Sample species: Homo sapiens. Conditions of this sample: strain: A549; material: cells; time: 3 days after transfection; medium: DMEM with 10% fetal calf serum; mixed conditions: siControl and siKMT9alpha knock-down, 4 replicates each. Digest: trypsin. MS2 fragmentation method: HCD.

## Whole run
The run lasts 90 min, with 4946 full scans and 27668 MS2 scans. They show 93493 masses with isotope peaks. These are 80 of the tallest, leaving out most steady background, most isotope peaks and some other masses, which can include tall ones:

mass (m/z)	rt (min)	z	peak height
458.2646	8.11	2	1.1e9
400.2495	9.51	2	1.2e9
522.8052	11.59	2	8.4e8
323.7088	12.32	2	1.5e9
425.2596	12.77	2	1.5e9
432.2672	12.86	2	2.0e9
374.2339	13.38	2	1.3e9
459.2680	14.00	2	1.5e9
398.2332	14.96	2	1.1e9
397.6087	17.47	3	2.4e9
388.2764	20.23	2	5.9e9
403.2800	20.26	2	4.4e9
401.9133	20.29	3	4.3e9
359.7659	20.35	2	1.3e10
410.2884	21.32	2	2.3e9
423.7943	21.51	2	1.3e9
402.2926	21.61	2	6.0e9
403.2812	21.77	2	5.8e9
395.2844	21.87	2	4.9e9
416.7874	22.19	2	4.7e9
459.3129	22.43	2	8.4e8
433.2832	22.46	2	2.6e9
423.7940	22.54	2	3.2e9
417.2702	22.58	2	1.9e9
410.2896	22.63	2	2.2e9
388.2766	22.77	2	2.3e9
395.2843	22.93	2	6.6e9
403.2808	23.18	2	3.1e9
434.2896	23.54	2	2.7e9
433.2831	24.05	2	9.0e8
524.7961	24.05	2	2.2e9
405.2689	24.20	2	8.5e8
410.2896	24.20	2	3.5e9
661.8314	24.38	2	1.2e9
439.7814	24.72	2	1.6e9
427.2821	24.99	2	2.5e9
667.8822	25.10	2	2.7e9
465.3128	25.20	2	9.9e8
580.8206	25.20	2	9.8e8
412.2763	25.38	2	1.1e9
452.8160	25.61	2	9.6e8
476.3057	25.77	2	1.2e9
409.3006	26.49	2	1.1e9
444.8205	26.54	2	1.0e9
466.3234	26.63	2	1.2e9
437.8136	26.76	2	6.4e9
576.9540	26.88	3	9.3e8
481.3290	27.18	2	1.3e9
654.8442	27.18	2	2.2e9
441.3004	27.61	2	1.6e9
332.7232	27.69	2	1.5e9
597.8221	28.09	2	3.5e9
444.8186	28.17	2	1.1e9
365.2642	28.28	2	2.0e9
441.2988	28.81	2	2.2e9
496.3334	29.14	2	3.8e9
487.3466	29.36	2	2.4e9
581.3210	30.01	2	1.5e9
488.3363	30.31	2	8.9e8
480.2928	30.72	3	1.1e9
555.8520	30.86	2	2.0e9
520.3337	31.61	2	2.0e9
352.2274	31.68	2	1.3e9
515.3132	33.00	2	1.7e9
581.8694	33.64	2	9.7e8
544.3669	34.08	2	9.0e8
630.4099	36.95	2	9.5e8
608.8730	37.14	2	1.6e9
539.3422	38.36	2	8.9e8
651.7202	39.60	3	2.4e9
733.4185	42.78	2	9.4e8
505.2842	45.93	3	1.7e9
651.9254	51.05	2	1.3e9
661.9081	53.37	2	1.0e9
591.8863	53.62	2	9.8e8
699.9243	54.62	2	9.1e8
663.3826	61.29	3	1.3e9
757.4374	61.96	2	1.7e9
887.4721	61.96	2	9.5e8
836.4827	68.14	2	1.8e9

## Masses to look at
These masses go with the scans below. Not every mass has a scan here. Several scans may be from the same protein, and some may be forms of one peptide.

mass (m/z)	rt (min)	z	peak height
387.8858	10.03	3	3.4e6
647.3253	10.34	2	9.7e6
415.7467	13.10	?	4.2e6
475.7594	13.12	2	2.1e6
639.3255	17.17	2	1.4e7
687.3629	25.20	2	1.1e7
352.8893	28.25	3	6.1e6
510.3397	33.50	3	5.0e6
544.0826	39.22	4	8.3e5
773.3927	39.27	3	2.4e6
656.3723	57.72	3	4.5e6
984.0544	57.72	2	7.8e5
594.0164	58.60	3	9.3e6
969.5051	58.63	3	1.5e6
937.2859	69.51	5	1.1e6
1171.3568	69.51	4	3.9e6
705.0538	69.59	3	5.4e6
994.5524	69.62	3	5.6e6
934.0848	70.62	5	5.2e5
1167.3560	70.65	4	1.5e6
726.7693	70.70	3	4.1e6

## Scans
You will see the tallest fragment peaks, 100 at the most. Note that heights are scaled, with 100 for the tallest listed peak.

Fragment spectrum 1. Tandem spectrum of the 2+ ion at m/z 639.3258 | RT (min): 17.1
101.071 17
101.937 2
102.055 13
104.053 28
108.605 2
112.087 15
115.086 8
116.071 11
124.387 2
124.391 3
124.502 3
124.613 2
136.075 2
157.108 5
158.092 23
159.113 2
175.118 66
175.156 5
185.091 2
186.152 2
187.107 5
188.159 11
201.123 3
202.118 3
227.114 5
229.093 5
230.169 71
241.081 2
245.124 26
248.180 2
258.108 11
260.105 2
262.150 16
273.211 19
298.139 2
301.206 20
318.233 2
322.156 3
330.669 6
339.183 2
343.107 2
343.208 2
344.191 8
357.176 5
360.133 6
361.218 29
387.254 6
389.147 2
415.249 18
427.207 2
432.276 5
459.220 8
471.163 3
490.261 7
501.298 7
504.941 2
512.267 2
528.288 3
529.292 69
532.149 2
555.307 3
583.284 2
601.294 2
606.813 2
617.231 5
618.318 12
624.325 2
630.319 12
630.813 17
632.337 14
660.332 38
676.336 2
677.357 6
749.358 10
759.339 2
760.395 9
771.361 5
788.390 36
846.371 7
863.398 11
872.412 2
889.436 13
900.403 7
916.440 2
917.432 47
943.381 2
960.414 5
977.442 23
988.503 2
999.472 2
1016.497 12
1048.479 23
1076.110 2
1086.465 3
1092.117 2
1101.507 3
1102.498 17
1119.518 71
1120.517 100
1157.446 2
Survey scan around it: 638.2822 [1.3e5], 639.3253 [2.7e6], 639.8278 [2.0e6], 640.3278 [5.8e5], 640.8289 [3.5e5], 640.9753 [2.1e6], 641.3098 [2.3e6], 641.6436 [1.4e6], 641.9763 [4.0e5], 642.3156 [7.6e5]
Peak identities: 175.118 = y1, 262.150 = y2, 361.218 = y3, 490.261 = y4, 618.318 = y5, 749.358 = y6, 863.398 = y7, 977.442 = y8, 301.206 = b1, 415.249 = b2, 529.292 = b3, 660.332 = b4, 788.390 = b5, 917.432 = b6, 1016.497 = b7, 157.108 = y1-18, 158.092 = y1-17, 245.124 = y2-17, 343.208 = y3-18, 344.191 = y3-17, 601.294 = y5-17, 846.371 = y7-17, 960.414 = y8-17, 512.267 = b3-17, 771.361 = b5-17, 900.403 = b6-17, 999.472 = b7-17, 273.211 = a1, 387.254 = a2, 501.298 = a3, 632.337 = a4, 760.395 = a5, 889.436 = a6, 988.503 = a7, 630.319 = precursor-18(2+), 630.813 = precursor-17(2+), 159.113 = VS-28 internal, 187.107 = VS internal, 229.093 = NN internal, 258.108 = QE internal, 260.105 = MQ internal, 357.176 = QEV internal, 360.133 = NNM internal, 389.147 = MQE internal, 101.071 = immonium Q, 102.055 = immonium E, 104.053 = immonium M, 112.087 = immonium R-17, 230.169 = tag ion
Proposed sequence: (tmt)-ANNMQEVSR
Confidence: 99%
Other candidates: none found

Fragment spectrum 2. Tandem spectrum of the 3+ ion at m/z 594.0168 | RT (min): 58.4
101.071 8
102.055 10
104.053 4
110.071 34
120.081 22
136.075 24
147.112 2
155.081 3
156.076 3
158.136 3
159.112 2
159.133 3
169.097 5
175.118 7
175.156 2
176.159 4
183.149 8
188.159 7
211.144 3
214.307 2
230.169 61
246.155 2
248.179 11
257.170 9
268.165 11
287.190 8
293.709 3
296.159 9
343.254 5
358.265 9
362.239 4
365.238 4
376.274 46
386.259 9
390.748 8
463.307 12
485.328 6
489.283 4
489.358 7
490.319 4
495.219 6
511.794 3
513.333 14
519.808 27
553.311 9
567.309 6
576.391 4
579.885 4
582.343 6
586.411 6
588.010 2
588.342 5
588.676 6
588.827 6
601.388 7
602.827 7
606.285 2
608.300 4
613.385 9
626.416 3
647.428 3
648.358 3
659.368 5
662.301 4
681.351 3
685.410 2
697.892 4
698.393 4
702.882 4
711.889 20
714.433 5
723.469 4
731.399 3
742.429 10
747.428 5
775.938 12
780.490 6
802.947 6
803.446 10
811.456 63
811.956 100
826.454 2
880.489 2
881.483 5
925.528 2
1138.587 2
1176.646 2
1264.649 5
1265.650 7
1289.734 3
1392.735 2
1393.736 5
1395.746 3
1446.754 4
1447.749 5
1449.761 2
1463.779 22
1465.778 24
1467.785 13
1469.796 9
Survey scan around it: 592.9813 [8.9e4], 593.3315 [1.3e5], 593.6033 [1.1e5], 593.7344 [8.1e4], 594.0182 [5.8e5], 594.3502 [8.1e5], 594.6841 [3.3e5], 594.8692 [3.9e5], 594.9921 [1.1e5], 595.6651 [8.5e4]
Peak identities: nothing assigned
Proposed sequence: no confident match

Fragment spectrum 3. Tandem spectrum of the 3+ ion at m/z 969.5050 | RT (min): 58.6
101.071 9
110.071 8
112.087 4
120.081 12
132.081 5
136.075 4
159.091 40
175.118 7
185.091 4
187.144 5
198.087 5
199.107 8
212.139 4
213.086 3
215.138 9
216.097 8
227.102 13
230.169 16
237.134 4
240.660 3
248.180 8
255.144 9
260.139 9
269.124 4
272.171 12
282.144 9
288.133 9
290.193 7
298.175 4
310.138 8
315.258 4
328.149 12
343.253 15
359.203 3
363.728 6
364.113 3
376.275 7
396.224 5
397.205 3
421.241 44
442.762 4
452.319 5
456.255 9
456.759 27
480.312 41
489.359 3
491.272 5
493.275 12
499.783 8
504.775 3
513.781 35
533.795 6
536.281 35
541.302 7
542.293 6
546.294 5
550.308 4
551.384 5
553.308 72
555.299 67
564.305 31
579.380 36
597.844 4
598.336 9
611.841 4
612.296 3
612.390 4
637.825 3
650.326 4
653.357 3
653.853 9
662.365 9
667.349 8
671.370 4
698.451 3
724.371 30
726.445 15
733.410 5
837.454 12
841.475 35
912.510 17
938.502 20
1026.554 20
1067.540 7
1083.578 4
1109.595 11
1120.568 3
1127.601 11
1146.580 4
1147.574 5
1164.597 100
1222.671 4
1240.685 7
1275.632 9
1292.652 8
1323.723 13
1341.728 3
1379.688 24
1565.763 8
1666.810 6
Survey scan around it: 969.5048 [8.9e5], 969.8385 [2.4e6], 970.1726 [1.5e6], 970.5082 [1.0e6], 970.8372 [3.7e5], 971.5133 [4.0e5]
Peak identities: 175.118 = y1, 272.171 = y2, 359.203 = y3, 456.255 = y4, 553.308 = y5, 667.349 = y6, 724.371 = y7, 837.454 = y8, 938.502 = y9, 1067.540 = y10, 1164.597 = y11, 1292.652 = y12, 1379.688 = y13, 1565.763 = y14, 1666.810 = y15, 343.253 = b1, 480.312 = b2, 240.660 = b2(2+), 579.380 = b3, 290.193 = b3(2+), 726.445 = b4, 363.728 = b4(2+), 841.475 = b5, 421.241 = b5(2+), 912.510 = b6, 456.759 = b6(2+), 1026.554 = b7, 513.781 = b7(2+), 1127.601 = b8, 564.305 = b8(2+), 1240.685 = b9, 1341.728 = b10, 671.370 = b10(2+), 1120.568 = b18(2+), 255.144 = y2-17, 536.281 = y5-17, 650.326 = y6-17, 1146.580 = y11-18, 1147.574 = y11-17, 1275.632 = y12-17, 637.825 = y12-18(2+), 504.775 = b7-18(2+), 1109.595 = b8-18, 555.299 = b8-18(2+), 1222.671 = b9-18, 611.841 = b9-18(2+), 1323.723 = b10-18, 662.365 = b10-18(2+), 315.258 = a1, 452.319 = a2, 551.384 = a3, 698.451 = a4, 185.091 = PS internal, 187.144 = TL-28 internal, 198.087 = NT-18 internal, 199.107 = PE-28 internal, 215.138 = TL internal, 216.097 = NT internal, 227.102 = PE internal, 237.134 = HV internal, 260.139 = TW-28 internal, 269.124 = GNP internal, 282.144 = PPS internal, 288.133 = TW internal, 310.138 = PET-18 internal, 328.149 = PET internal, 612.296 = PETLGN internal, 101.071 = immonium Q, 110.071 = immonium H, 112.087 = immonium R-17, 120.081 = immonium F, 159.091 = immonium W, 230.169 = tag ion
Proposed sequence: (tmt)-LHVFDANTLTWSQPETLGNPPSPR
Confidence: 99%
Other candidates: none found

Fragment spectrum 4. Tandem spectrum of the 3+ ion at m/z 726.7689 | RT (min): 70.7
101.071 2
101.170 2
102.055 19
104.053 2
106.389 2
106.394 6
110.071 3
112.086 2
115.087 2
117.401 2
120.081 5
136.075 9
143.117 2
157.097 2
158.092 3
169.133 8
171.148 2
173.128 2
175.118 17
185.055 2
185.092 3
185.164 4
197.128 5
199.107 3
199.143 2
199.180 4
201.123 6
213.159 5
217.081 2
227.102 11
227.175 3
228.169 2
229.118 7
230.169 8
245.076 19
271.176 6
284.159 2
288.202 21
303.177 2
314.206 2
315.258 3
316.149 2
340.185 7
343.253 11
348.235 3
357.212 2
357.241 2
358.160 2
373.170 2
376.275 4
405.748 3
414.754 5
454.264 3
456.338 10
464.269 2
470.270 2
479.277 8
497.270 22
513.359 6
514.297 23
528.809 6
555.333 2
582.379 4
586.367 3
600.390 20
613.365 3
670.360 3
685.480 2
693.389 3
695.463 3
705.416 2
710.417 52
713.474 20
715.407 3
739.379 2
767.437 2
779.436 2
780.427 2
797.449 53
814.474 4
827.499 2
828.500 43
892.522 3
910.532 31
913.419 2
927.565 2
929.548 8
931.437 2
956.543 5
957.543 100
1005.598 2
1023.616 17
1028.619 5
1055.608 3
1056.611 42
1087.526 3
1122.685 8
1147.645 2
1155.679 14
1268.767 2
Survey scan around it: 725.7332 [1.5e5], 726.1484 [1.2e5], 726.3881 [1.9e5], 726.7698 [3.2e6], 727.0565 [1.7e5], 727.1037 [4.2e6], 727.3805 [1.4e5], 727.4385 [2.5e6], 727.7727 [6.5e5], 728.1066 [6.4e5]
Peak identities: 175.118 = y1, 288.202 = y2, 514.297 = y4, 613.365 = y5, 710.417 = y6, 797.449 = y7, 910.532 = y8, 1023.616 = y9, 1122.685 = y10, 343.253 = b1, 456.338 = b2, 513.359 = b3, 600.390 = b4, 713.474 = b5, 828.500 = b6, 957.543 = b7, 1056.611 = b8, 1155.679 = b9, 1268.767 = b10, 158.092 = y1-17, 271.176 = y2-17, 497.270 = y4-17, 693.389 = y6-17, 779.436 = y7-18, 780.427 = y7-17, 892.522 = y8-18, 1005.598 = y9-18, 582.379 = b4-18, 695.463 = b5-18, 315.258 = a1, 685.480 = a5, 929.548 = a7, 1028.619 = a8, 157.097 = SP-28 internal, 169.133 = PV-28 internal, 171.148 = VV-28 internal, 173.128 = SL-28 internal, 185.092 = SP internal, 185.164 = VL-28 internal, 197.128 = PV internal, 199.107 = PE-28 internal, 199.143 = VV internal, 199.180 = LL-28 internal, 201.123 = SL internal, 213.159 = VL internal, 217.081 = DE-28 internal, 227.102 = PE internal, 227.175 = LL internal, 229.118 = LD internal, 245.076 = DE internal, 284.159 = SPV internal, 314.206 = LLS internal, 316.149 = SLD internal, 340.185 = PEL internal, 358.160 = LDE internal, 373.170 = GSLD internal, 102.055 = immonium E, 112.086 = immonium R-17, 230.169 = tag ion
Proposed sequence: (tmt)-LLGSLDEVVLLSPVPELR
Confidence: 99%
Other candidates: none found

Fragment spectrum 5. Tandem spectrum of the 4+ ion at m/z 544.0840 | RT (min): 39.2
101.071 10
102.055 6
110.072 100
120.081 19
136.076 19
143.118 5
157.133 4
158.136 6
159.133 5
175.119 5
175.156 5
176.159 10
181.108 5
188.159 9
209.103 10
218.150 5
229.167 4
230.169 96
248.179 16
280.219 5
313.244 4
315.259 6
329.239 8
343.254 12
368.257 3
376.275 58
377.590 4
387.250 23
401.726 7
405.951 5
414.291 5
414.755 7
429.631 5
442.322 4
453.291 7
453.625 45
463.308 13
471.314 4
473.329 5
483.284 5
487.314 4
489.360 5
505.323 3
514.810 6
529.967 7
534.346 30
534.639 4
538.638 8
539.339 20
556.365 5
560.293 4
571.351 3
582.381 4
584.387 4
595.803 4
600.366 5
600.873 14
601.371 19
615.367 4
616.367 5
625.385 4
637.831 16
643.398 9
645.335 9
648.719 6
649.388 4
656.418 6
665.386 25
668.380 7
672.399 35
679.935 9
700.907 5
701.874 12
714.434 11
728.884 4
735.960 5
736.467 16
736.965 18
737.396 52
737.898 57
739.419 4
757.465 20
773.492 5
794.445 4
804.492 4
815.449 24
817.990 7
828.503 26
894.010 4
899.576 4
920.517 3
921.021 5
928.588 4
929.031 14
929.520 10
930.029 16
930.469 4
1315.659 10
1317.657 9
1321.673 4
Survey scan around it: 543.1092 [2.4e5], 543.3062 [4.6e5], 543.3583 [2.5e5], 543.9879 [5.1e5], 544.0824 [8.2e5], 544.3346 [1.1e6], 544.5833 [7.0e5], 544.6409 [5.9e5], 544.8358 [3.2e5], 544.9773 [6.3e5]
Peak identities: 376.275 = y1, 539.339 = y2, 668.380 = y3, 815.449 = y4, 930.469 = y5, 700.907 = y7(2+), 773.492 = b3, 387.250 = b3(2+), 377.590 = b4(3+), 679.935 = b6(2+), 453.625 = b6(3+), 817.990 = b8(2+), 102.055 = immonium E, 120.081 = immonium F, 136.076 = immonium Y, 230.169 = tag ion
Proposed sequence: (tmt)-K(tmt)ADK(tmt)LDFEYK(tmt)
Confidence: 99%
Other candidates: none found

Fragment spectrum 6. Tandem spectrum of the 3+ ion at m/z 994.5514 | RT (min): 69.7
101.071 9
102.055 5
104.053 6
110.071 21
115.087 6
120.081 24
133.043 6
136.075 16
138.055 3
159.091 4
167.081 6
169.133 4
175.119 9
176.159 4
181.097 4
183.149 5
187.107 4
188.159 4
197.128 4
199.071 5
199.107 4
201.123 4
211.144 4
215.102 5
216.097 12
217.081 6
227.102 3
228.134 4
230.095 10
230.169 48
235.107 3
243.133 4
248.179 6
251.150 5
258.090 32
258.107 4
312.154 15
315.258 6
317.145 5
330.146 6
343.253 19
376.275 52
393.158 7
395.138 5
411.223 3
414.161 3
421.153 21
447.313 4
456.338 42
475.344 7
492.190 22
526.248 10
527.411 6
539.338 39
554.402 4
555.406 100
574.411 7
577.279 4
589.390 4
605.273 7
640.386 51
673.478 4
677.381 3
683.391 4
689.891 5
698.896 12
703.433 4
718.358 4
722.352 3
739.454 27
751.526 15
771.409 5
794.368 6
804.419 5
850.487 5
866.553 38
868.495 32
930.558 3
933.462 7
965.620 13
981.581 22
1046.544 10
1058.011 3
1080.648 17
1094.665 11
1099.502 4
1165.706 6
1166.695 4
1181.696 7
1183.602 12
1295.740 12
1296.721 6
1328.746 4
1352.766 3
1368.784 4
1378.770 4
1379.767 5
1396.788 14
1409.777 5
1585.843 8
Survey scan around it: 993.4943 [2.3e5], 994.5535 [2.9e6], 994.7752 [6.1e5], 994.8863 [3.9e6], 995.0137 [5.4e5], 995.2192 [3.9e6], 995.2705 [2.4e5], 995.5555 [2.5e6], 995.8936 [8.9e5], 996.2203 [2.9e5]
Peak identities: 376.275 = y1, 539.338 = y2, 640.386 = y3, 739.454 = y4, 868.495 = y5, 981.581 = y6, 1094.665 = y7, 1165.706 = y8, 1585.843 = y11, 343.253 = b1, 456.338 = b2, 555.406 = b3, 751.526 = b5, 866.553 = b6, 965.620 = b7, 1080.648 = b8, 1181.696 = b9, 1295.740 = b10, 1396.788 = b11, 850.487 = y5-18, 1378.770 = b11-18, 1379.767 = b11-17, 315.258 = a1, 527.411 = a3, 1368.784 = a11, 169.133 = VP-28 internal, 181.097 = TP-18 internal, 187.107 = VD-28 internal, 197.128 = VP internal, 199.071 = DT-18 internal, 199.107 = TP internal, 201.123 = VT internal, 215.102 = VD internal, 216.097 = TN internal, 217.081 = DT internal, 230.095 = PC(cam)-28 internal, 235.107 = YA internal, 243.133 = LE internal, 258.090 = PC(cam) internal, 312.154 = PVD internal, 317.145 = TNT internal, 395.138 = C(cam)YA internal, 411.223 = VPVD internal, 421.153 = PC(cam)Y internal, 492.190 = PC(cam)YA internal, 526.248 = PVDVD internal, 605.273 = PC(cam)YAL internal, 718.358 = PC(cam)YALL internal, 102.055 = immonium E, 133.043 = immonium C(cam), 136.075 = immonium Y, 230.169 = tag ion
Proposed sequence: (tmt)-LLVPVDVDTNTPC(cam)YALLEVTYK(tmt)
Confidence: 99%
Other candidates: none found

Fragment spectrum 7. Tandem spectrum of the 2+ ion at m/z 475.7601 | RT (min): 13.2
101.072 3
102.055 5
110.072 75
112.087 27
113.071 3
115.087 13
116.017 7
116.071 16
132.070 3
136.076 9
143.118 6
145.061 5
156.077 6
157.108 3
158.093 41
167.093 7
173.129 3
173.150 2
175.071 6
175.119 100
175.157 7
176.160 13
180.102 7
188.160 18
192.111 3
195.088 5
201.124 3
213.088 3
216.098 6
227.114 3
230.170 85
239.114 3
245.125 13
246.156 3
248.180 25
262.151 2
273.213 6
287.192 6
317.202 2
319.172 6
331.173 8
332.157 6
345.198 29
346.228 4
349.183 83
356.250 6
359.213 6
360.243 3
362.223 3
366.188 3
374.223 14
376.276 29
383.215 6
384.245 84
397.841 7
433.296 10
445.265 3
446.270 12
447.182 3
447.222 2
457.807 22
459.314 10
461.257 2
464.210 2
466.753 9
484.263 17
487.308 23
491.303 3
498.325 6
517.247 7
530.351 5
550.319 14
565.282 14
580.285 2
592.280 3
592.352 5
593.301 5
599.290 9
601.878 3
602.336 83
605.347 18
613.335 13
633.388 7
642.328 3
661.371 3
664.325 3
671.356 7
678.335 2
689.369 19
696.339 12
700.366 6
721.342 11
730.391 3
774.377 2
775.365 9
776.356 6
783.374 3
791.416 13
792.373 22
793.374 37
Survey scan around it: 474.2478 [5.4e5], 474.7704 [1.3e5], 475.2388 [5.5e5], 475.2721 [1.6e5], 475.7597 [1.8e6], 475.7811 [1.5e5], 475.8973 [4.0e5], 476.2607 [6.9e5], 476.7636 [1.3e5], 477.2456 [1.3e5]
Peak identities: 175.119 = y1, 262.151 = y2, 349.183 = y3, 464.210 = y4, 664.325 = y6, 287.192 = b1, 374.223 = b2, 487.308 = b3, 602.336 = b4, 689.369 = b5, 157.108 = y1-18, 158.093 = y1-17, 245.125 = y2-17, 331.173 = y3-18, 332.157 = y3-17, 447.182 = y4-17, 671.356 = b5-18, 346.228 = a2, 459.314 = a3, 661.371 = a5, 466.753 = precursor-18(2+), 112.087 = immonium R-17, 230.170 = tag ion
Proposed sequence: (tmt)-GSLDSSR
Confidence: 98%
Other candidates: none found

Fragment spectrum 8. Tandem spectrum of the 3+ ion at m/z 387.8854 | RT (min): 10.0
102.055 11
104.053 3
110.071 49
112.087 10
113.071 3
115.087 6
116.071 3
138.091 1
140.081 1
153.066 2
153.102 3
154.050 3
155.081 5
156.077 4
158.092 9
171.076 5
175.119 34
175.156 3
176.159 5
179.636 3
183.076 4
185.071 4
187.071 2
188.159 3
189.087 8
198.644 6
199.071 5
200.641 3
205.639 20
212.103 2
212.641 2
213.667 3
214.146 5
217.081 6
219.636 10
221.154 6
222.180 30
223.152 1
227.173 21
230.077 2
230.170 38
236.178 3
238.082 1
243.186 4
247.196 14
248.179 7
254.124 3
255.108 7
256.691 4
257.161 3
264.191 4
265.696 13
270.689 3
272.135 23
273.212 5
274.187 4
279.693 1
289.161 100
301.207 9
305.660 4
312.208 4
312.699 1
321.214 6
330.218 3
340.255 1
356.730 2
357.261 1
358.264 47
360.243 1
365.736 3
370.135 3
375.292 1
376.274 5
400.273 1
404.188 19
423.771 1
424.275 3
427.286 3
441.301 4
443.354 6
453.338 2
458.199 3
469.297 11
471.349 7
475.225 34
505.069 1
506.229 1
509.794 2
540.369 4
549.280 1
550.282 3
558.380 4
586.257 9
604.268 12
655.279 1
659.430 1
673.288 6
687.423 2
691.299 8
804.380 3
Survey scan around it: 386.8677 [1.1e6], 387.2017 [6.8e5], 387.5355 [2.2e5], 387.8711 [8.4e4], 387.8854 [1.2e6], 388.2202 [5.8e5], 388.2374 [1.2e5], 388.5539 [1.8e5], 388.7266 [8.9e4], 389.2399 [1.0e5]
Peak identities: 175.119 = y1, 289.161 = y2, 404.188 = y3, 475.225 = y4, 604.268 = y5, 691.299 = y6, 804.380 = y7, 358.264 = b1, 179.636 = b1(2+), 471.349 = b2, 236.178 = b2(2+), 558.380 = b3, 279.693 = b3(2+), 687.423 = b4, 158.092 = y1-17, 272.135 = y2-17, 458.199 = y4-17, 586.257 = y5-18, 673.288 = y6-18, 453.338 = b2-18, 227.173 = b2-18(2+), 540.369 = b3-18, 270.689 = b3-18(2+), 443.354 = a2, 659.430 = a4, 187.071 = AD internal, 189.087 = SE-28 internal, 199.071 = SE-18 internal, 217.081 = SE internal, 230.077 = DN internal, 102.055 = immonium E, 112.087 = immonium R-17, 230.170 = tag ion
Proposed sequence: (tmt)-KLSEADNR
Confidence: 70%
Other candidates: K(tmt)LSEADNR (confidence 25%)

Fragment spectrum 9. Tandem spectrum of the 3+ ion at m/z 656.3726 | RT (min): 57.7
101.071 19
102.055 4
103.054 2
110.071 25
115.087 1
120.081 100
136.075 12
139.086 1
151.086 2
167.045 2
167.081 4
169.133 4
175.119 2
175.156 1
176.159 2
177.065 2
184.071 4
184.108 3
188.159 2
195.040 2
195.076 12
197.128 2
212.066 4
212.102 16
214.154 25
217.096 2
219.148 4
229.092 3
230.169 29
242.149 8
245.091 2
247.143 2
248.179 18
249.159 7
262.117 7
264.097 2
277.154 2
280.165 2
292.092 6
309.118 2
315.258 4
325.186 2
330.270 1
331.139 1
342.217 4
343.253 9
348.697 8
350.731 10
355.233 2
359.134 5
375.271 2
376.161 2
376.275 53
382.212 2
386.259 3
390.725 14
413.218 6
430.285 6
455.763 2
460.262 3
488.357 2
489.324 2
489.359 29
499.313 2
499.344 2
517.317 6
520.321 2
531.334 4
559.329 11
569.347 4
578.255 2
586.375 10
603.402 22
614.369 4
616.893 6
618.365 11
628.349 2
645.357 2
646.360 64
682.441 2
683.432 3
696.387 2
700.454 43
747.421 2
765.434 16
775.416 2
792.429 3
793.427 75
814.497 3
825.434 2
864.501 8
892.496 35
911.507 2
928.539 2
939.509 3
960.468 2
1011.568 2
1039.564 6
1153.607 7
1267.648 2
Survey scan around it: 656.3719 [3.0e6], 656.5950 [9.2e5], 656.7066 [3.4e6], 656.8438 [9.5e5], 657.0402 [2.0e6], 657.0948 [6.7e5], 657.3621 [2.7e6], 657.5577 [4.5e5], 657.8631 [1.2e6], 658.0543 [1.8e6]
Peak identities: 376.275 = y1, 489.359 = y2, 603.402 = y3, 700.454 = y4, 350.731 = y4(2+), 814.497 = y5, 928.539 = y6, 343.253 = b1, 430.285 = b2, 517.317 = b3, 646.360 = b4, 793.427 = b5, 892.496 = b6, 1039.564 = b7, 1153.607 = b8, 1267.648 = b9, 586.375 = y3-17, 682.441 = y4-18, 683.432 = y4-17, 342.217 = y4-17(2+), 911.507 = y6-17, 628.349 = b4-18, 775.416 = b5-18, 315.258 = a1, 489.324 = a3, 618.365 = a4, 765.434 = a5, 864.501 = a6, 1011.568 = a7, 184.108 = NP-28 internal, 212.102 = NP internal, 219.148 = FV-28 internal, 229.092 = NN internal, 247.143 = FV internal, 262.117 = FN internal, 325.186 = PNI internal, 376.161 = FNN internal, 102.055 = immonium E, 120.081 = immonium F, 230.169 = tag ion
Proposed sequence: (tmt)-LSSEFVFNNPNIK(tmt)
Confidence: 99%
Other candidates: none found

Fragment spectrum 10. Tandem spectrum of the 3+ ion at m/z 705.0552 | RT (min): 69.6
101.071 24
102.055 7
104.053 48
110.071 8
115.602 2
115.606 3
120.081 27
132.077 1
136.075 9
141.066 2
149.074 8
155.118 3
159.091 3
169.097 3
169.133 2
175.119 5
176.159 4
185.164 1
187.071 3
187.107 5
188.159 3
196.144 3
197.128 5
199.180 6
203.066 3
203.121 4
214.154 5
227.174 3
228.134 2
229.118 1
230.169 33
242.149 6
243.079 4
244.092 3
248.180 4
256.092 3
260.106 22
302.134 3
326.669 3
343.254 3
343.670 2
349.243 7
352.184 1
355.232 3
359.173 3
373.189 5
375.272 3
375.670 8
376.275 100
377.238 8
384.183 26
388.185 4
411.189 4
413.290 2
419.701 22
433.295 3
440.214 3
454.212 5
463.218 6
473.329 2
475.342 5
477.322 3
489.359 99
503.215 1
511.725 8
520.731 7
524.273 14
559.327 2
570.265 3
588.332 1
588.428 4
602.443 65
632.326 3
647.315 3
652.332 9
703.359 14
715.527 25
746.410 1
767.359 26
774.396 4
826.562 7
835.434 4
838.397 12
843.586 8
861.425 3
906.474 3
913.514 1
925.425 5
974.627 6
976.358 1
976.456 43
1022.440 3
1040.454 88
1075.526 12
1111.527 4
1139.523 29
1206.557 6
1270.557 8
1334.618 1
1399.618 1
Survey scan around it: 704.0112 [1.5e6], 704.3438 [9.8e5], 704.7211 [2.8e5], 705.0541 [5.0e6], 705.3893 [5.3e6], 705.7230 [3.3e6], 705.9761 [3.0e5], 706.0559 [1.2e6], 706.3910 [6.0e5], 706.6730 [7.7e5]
Peak identities: 376.275 = y1, 489.359 = y2, 602.443 = y3, 715.527 = y4, 843.586 = y5, 974.627 = y6, 377.238 = b1, 524.273 = b2, 652.332 = b3, 767.359 = b4, 838.397 = b5, 925.425 = b6, 1040.454 = b7, 1139.523 = b8, 1270.557 = b9, 826.562 = y5-17, 588.332 = b3-64, 703.359 = b4-64, 774.396 = b5-64, 861.425 = b6-64, 976.456 = b7-64, 1022.440 = b7-18, 1075.526 = b8-64, 1206.557 = b9-64, 1334.618 = b10-64, 349.243 = a1, 1111.527 = a8, 187.071 = DA internal, 199.180 = LL-28 internal, 203.066 = SD internal, 214.154 = QL-28 internal, 227.174 = LL internal, 242.149 = QL internal, 244.092 = QD internal, 260.106 = MQ internal, 302.134 = SDV internal, 355.232 = QLL internal, 359.173 = VMQ internal, 373.189 = MQL internal, 101.071 = immonium Q, 104.053 = immonium M, 120.081 = immonium F, 230.169 = tag ion
Proposed sequence: (tmt)-FM(ox)QDASDVMQLLLK(tmt)
Confidence: 99%
Other candidates: none found

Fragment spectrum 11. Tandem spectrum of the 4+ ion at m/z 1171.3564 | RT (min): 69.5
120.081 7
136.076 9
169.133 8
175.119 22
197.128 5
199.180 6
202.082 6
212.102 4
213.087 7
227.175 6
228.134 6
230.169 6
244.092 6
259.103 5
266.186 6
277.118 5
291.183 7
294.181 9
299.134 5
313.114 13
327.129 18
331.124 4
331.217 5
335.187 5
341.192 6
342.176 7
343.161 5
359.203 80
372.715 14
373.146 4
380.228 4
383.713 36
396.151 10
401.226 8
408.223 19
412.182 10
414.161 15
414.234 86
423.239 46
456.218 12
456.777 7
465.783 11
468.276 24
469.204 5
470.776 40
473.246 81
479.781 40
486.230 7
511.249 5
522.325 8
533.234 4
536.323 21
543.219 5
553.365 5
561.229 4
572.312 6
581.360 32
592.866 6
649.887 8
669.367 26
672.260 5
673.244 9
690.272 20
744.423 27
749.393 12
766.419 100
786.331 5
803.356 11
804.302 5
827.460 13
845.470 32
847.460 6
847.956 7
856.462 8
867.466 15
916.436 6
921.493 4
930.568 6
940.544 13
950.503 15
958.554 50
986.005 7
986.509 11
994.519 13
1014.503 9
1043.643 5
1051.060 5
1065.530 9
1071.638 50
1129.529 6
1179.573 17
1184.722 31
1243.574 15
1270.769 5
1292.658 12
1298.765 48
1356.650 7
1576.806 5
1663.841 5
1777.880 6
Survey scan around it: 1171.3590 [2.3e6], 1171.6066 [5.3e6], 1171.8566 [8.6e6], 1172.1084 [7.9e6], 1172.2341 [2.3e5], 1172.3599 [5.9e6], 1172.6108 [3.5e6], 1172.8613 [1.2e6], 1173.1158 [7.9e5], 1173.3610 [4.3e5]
Peak identities: 175.119 = y1, 359.203 = y3, 473.246 = y4, 572.312 = y5, 669.367 = y6, 335.187 = y6(2+), 766.419 = y7, 383.713 = y7(2+), 867.466 = y8, 1014.503 = y9, 1129.529 = y10, 1243.574 = y11, 1356.650 = y12, 331.217 = b1, 468.276 = b2, 581.360 = b3, 291.183 = b3(2+), 744.423 = b4, 372.715 = b4(2+), 845.470 = b5, 423.239 = b5(2+), 958.554 = b6, 479.781 = b6(2+), 1071.638 = b7, 536.323 = b7(2+), 1184.722 = b8, 592.866 = b8(2+), 1298.765 = b9, 649.887 = b9(2+), 856.462 = b13(2+), 994.519 = b15(2+), 1051.060 = b16(2+), 341.192 = y3-18, 342.176 = y3-17, 456.218 = y4-17, 749.393 = y7-17, 950.503 = y9-64, 1065.530 = y10-64, 1179.573 = y11-64, 1292.658 = y12-64, 1576.806 = y15-64, 1663.841 = y16-64, 1777.880 = y17-64, 827.460 = b5-18, 414.234 = b5-18(2+), 940.544 = b6-18, 470.776 = b6-18(2+), 847.460 = b13-18(2+), 847.956 = b13-17(2+), 986.005 = b15-17(2+), 553.365 = a3, 1043.643 = a7, 1270.769 = a9, 169.133 = PV-28 internal, 197.128 = PV internal, 199.180 = LI-28 internal, 202.082 = NS internal, 212.102 = NP internal, 213.087 = PD internal, 227.175 = LI internal, 228.134 = LN internal, 244.092 = DQ internal, 259.103 = NSG internal, 277.118 = FE internal, 294.181 = PPV internal, 299.134 = NPS internal, 313.114 = DQS-18 internal, 327.129 = NPD internal, 331.124 = DQS internal, 343.161 = VDQ internal, 373.146 = NSGN internal, 408.223 = PPVN internal, 414.161 = PDNS internal, 561.229 = PDNSF internal, 690.272 = PDNSFE internal, 120.081 = immonium F, 136.076 = immonium Y, 230.169 = tag ion, 986.509 = b15-17(2+) isotope
Proposed sequence: (tmt)-THLYTLILNPDNSFEILVDQSVVNSGNLLNDM(ox)TPPVNPSR
Confidence: 99%
Other candidates: none found

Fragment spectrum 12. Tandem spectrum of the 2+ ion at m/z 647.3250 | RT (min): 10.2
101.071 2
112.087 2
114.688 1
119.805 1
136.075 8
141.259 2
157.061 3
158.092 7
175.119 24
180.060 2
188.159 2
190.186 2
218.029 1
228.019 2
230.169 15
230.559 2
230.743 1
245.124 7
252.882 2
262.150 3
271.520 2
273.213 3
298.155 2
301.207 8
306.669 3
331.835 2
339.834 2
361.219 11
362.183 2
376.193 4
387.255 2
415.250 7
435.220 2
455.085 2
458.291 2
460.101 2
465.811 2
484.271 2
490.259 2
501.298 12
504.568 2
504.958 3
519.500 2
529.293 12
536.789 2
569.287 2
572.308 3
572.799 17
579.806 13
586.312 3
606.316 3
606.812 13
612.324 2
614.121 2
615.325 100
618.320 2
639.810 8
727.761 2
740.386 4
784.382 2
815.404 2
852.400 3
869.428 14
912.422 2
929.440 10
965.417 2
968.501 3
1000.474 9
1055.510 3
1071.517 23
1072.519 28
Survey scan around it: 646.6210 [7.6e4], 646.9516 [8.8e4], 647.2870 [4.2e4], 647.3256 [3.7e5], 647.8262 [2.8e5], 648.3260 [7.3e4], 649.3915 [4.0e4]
Against scan 1, the neutral mass is about 16.00 Da heavier. The peaks in common include that scan's b1, b2, b3, y1, y2, y3, y4 and y5.
Peak identities: 175.119 = y1, 262.150 = y2, 361.219 = y3, 490.259 = y4, 618.320 = y5, 301.207 = b1, 415.250 = b2, 529.293 = b3, 158.092 = y1-17, 245.124 = y2-17, 815.404 = y7-64, 929.440 = y8-64, 740.386 = b5-64, 869.428 = b6-64, 968.501 = b7-64, 273.213 = a1, 387.255 = a2, 501.298 = a3, 615.325 = precursor-64(2+), 101.071 = immonium Q, 112.087 = immonium R-17, 230.169 = tag ion
Proposed sequence: (tmt)-ANNM(ox)QEVSR
Confidence: 99%
Other candidates: none found

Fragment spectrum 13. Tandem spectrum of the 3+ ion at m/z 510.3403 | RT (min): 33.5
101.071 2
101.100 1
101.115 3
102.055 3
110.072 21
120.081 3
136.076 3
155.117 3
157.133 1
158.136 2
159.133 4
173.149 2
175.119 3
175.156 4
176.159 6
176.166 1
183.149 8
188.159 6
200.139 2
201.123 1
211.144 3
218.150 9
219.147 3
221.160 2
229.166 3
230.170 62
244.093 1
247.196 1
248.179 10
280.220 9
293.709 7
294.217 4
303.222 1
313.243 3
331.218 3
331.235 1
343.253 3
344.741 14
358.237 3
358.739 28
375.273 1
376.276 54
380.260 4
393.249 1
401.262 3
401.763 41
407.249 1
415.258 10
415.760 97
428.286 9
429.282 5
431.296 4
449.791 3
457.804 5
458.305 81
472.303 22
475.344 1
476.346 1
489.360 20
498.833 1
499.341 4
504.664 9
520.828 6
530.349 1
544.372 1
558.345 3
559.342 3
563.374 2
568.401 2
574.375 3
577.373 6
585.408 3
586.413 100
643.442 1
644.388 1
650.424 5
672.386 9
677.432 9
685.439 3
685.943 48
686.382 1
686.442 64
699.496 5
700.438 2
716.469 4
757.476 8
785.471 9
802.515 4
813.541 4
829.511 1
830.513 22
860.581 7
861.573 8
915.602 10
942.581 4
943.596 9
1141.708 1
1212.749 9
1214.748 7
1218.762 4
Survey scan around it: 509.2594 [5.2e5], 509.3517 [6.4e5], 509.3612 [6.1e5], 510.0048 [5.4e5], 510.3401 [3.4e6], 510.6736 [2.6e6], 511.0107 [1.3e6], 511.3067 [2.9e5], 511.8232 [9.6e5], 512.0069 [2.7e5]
Peak identities: 376.276 = y1, 489.360 = y2, 586.413 = y3, 293.709 = y3(2+), 699.496 = y4, 813.541 = y5, 942.581 = y6, 294.217 = b1(2+), 716.469 = b2, 358.739 = b2(2+), 830.513 = b3, 415.760 = b3(2+), 943.596 = b4, 472.303 = b4(2+), 520.828 = b5(2+), 577.373 = b6(2+), 568.401 = y3-18, 407.249 = b3-17(2+), 802.515 = a3, 915.602 = a4, 504.664 = precursor-17(3+), 102.055 = immonium E, 230.170 = tag ion
Proposed sequence: (tmt)-K(tmt)ENIPLK(tmt)
Confidence: 99%
Other candidates: none found

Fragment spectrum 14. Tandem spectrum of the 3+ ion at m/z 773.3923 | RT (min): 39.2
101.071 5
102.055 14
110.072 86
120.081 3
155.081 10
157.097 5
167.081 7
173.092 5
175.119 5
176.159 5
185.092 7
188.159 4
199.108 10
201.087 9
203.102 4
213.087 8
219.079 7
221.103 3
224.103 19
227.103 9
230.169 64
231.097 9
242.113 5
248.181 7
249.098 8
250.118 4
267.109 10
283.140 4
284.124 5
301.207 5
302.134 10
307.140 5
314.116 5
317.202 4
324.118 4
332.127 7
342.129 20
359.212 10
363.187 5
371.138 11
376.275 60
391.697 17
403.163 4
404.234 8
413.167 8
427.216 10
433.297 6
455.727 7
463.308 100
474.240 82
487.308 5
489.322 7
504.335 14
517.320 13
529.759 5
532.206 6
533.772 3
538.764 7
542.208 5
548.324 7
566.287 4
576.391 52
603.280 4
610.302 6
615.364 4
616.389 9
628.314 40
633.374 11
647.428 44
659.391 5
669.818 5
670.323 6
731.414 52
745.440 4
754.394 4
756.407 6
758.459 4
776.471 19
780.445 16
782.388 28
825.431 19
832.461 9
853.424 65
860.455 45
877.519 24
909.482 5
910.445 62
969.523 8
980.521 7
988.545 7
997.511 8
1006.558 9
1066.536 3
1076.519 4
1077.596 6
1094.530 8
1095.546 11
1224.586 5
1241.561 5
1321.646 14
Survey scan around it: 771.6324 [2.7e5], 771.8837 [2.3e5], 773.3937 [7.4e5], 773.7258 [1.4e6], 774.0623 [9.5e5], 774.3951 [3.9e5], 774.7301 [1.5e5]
Peak identities: 376.275 = y1, 463.308 = y2, 576.391 = y3, 647.428 = y4, 776.471 = y5, 877.519 = y6, 1006.558 = y7, 1077.596 = y8, 359.212 = b1, 474.240 = b2, 628.314 = b4, 782.388 = b6, 853.424 = b7, 910.445 = b8, 1094.530 = b10, 1241.561 = b11, 758.459 = y5-18, 988.545 = y7-18, 610.302 = b4-18, 1076.519 = b10-18, 754.394 = a6, 825.431 = a7, 1066.536 = a10, 155.081 = PG internal, 157.097 = PS-28 internal, 167.081 = PS-18 internal, 173.092 = AE-28 internal, 185.092 = PS internal, 201.087 = AE internal, 203.102 = ET-28 internal, 213.087 = DP internal, 219.079 = M(ox)A internal, 224.103 = GPS-18 internal, 231.097 = ET internal, 242.113 = GPS internal, 283.140 = GPGA internal, 284.124 = AET-18 internal, 302.134 = AET internal, 314.116 = PSM(ox)-18 internal, 332.127 = PSM(ox) internal, 403.163 = PSM(ox)A internal, 532.206 = PSM(ox)AE internal, 102.055 = immonium E, 230.169 = tag ion
Proposed sequence: (tmt)-EDPGPGAGPSM(ox)AETEALSK(tmt)
Confidence: 99%
Other candidates: none found

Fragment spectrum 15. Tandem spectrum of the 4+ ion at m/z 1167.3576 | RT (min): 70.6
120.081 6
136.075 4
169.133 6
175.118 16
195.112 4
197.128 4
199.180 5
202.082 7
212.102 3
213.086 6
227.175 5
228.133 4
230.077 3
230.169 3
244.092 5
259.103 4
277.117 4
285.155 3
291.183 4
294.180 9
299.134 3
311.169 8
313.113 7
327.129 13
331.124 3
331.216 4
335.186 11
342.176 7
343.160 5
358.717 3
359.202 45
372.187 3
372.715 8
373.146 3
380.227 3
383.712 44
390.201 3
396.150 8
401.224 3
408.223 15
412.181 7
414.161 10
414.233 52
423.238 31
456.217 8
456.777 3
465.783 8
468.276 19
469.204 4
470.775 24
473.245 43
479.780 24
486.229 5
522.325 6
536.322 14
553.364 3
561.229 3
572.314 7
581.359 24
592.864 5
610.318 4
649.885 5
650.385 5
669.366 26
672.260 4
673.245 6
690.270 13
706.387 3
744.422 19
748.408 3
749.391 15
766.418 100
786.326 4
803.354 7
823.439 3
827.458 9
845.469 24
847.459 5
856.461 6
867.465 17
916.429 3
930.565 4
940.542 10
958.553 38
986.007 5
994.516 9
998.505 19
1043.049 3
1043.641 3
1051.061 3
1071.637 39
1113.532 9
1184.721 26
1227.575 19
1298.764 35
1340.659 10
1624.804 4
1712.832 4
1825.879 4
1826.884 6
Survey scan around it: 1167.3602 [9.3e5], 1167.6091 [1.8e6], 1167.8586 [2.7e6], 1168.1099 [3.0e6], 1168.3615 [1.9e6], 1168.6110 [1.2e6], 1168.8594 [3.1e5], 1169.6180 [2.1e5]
Compared with scan 11, this peptide measures about 16.00 Da lighter. Recurring here: scan 11's y3, y4, y5, y6, y6(2+), y7, y7(2+) and y8. Shifted by that mass: that scan's y9 to 998.505, y10 to 1113.532, y11 to 1227.575, y12 to 1340.659.
Peak identities: 175.118 = y1, 359.202 = y3, 473.245 = y4, 572.314 = y5, 669.366 = y6, 335.186 = y6(2+), 766.418 = y7, 383.712 = y7(2+), 867.465 = y8, 998.505 = y9, 1113.532 = y10, 1227.575 = y11, 1340.659 = y12, 1624.804 = y15, 1825.879 = y17, 331.216 = b1, 468.276 = b2, 581.359 = b3, 291.183 = b3(2+), 744.422 = b4, 372.715 = b4(2+), 845.469 = b5, 423.238 = b5(2+), 958.553 = b6, 479.780 = b6(2+), 1071.637 = b7, 536.322 = b7(2+), 1184.721 = b8, 592.864 = b8(2+), 1298.764 = b9, 649.885 = b9(2+), 856.461 = b13(2+), 994.516 = b15(2+), 1051.061 = b16(2+), 342.176 = y3-17, 456.217 = y4-17, 748.408 = y7-18, 749.391 = y7-17, 827.458 = b5-18, 414.233 = b5-18(2+), 940.542 = b6-18, 470.775 = b6-18(2+), 847.459 = b13-18(2+), 986.007 = b15-17(2+), 553.364 = a3, 1043.641 = a7, 169.133 = PV-28 internal, 195.112 = PP internal, 197.128 = PV internal, 199.180 = LI-28 internal, 202.082 = NS internal, 212.102 = NP internal, 213.086 = PD internal, 227.175 = LI internal, 228.133 = LN internal, 230.077 = DN internal, 244.092 = DQ internal, 259.103 = NSG internal, 277.117 = FE internal, 285.155 = GNL internal, 294.180 = PPV internal, 299.134 = NPS internal, 311.169 = PVN internal, 313.113 = DQS-18 internal, 327.129 = NPD internal, 331.124 = DQS internal, 343.160 = VDQ internal, 372.187 = SGNL internal, 373.146 = NSGN internal, 390.201 = FEI internal, 408.223 = PPVN internal, 414.161 = PDNS internal, 561.229 = PDNSF internal, 690.270 = PDNSFE internal, 120.081 = immonium F, 136.075 = immonium Y, 230.169 = tag ion, 650.385 = b9(2+) isotope, 1826.884 = y17 isotope
Proposed sequence: (tmt)-THLYTLILNPDNSFEILVDQSVVNSGNLLNDMTPPVNPSR
Confidence: 99%
Other candidates: none found

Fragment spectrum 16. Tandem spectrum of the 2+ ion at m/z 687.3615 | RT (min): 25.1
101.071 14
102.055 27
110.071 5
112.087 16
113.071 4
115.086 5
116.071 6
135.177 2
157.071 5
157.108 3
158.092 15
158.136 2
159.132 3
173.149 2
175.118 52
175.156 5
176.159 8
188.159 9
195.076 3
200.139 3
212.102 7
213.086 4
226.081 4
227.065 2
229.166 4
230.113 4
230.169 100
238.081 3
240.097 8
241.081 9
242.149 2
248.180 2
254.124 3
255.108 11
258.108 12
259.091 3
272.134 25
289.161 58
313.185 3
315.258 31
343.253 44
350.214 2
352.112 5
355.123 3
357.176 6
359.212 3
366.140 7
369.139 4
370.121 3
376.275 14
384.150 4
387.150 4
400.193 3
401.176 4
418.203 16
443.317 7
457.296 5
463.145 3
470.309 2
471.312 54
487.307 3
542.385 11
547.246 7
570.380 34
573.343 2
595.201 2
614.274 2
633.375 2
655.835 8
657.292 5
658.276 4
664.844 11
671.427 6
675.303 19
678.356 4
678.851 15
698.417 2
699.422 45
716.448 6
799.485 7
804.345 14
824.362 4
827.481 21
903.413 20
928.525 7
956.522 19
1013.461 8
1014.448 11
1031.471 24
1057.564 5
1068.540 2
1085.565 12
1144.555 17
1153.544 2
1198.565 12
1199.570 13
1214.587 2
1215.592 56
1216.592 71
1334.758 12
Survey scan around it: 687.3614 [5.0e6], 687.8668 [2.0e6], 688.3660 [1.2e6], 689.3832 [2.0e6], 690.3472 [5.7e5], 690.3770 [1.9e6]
Peak identities: 175.118 = y1, 289.161 = y2, 418.203 = y3, 547.246 = y4, 675.303 = y5, 804.345 = y6, 903.413 = y7, 1031.471 = y8, 343.253 = b1, 471.312 = b2, 570.380 = b3, 699.422 = b4, 827.481 = b5, 956.522 = b6, 1085.565 = b7, 157.108 = y1-18, 158.092 = y1-17, 272.134 = y2-17, 400.193 = y3-18, 401.176 = y3-17, 657.292 = y5-18, 658.276 = y5-17, 1013.461 = y8-18, 1014.448 = y8-17, 1068.540 = b7-17, 315.258 = a1, 443.317 = a2, 542.385 = a3, 671.427 = a4, 799.485 = a5, 928.525 = a6, 1057.564 = a7, 678.356 = precursor-18(2+), 678.851 = precursor-17(2+), 230.113 = EQ-28 internal, 240.097 = EQ-18 internal, 241.081 = EE-18 internal, 258.108 = EQ internal, 259.091 = EE internal, 357.176 = QVE internal, 369.139 = EQE-18 internal, 387.150 = EQE internal, 101.071 = immonium Q, 102.055 = immonium E, 112.087 = immonium R-17, 230.169 = tag ion
Proposed sequence: (tmt)-LQVEQEENR
Confidence: 90%
Other candidates: none found

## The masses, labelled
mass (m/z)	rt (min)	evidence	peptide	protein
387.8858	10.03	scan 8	(tmt)-KLSEADNR (site uncertain)	SSR3
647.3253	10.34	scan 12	(tmt)-ANNM(ox)QEVSR	CLPB
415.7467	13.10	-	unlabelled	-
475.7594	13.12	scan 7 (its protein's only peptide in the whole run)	(tmt)-GSLDSSR	APC (rests on one peptide)
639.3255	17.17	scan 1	(tmt)-ANNMQEVSR	CLPB
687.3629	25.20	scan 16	(tmt)-LQVEQEENR	ANAPC1
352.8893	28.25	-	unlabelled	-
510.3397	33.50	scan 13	(tmt)-K(tmt)ENIPLK(tmt)	CES1 (or a close relative)
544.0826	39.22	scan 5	(tmt)-K(tmt)ADK(tmt)LDFEYK(tmt)	HOOK3
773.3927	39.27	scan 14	(tmt)-EDPGPGAGPSM(ox)AETEALSK(tmt)	HTATIP2
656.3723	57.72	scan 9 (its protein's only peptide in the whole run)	(tmt)-LSSEFVFNNPNIK(tmt)	ISCA1 (rests on one peptide)
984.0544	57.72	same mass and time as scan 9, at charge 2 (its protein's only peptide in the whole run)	(tmt)-LSSEFVFNNPNIK(tmt)	ISCA1 (rests on one peptide)
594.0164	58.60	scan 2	unlabelled	-
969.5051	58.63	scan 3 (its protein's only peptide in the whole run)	(tmt)-LHVFDANTLTWSQPETLGNPPSPR	RABEPK (rests on one peptide)
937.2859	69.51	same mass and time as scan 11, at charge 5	(tmt)-THLYTLILNPDNSFEILVDQSVVNSGNLLNDM(ox)TPPVNPSR	CANX
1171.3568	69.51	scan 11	(tmt)-THLYTLILNPDNSFEILVDQSVVNSGNLLNDM(ox)TPPVNPSR	CANX
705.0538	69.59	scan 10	(tmt)-FM(ox)QDASDVMQLLLK(tmt)	IPO5
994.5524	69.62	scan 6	(tmt)-LLVPVDVDTNTPC(cam)YALLEVTYK(tmt)	ANAPC1
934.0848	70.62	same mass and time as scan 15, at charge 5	(tmt)-THLYTLILNPDNSFEILVDQSVVNSGNLLNDMTPPVNPSR	CANX
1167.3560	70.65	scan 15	(tmt)-THLYTLILNPDNSFEILVDQSVVNSGNLLNDMTPPVNPSR	CANX
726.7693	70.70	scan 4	(tmt)-LLGSLDEVVLLSPVPELR	ANAPC1

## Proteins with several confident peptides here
- Scans 4, 6 and 16: 3 peptides of Anaphase-promoting complex subunit 1 (ANAPC1, Q9H1A4). These scans cover residues 544-561, 906-914 and 1618-1639 of its 1944 residues.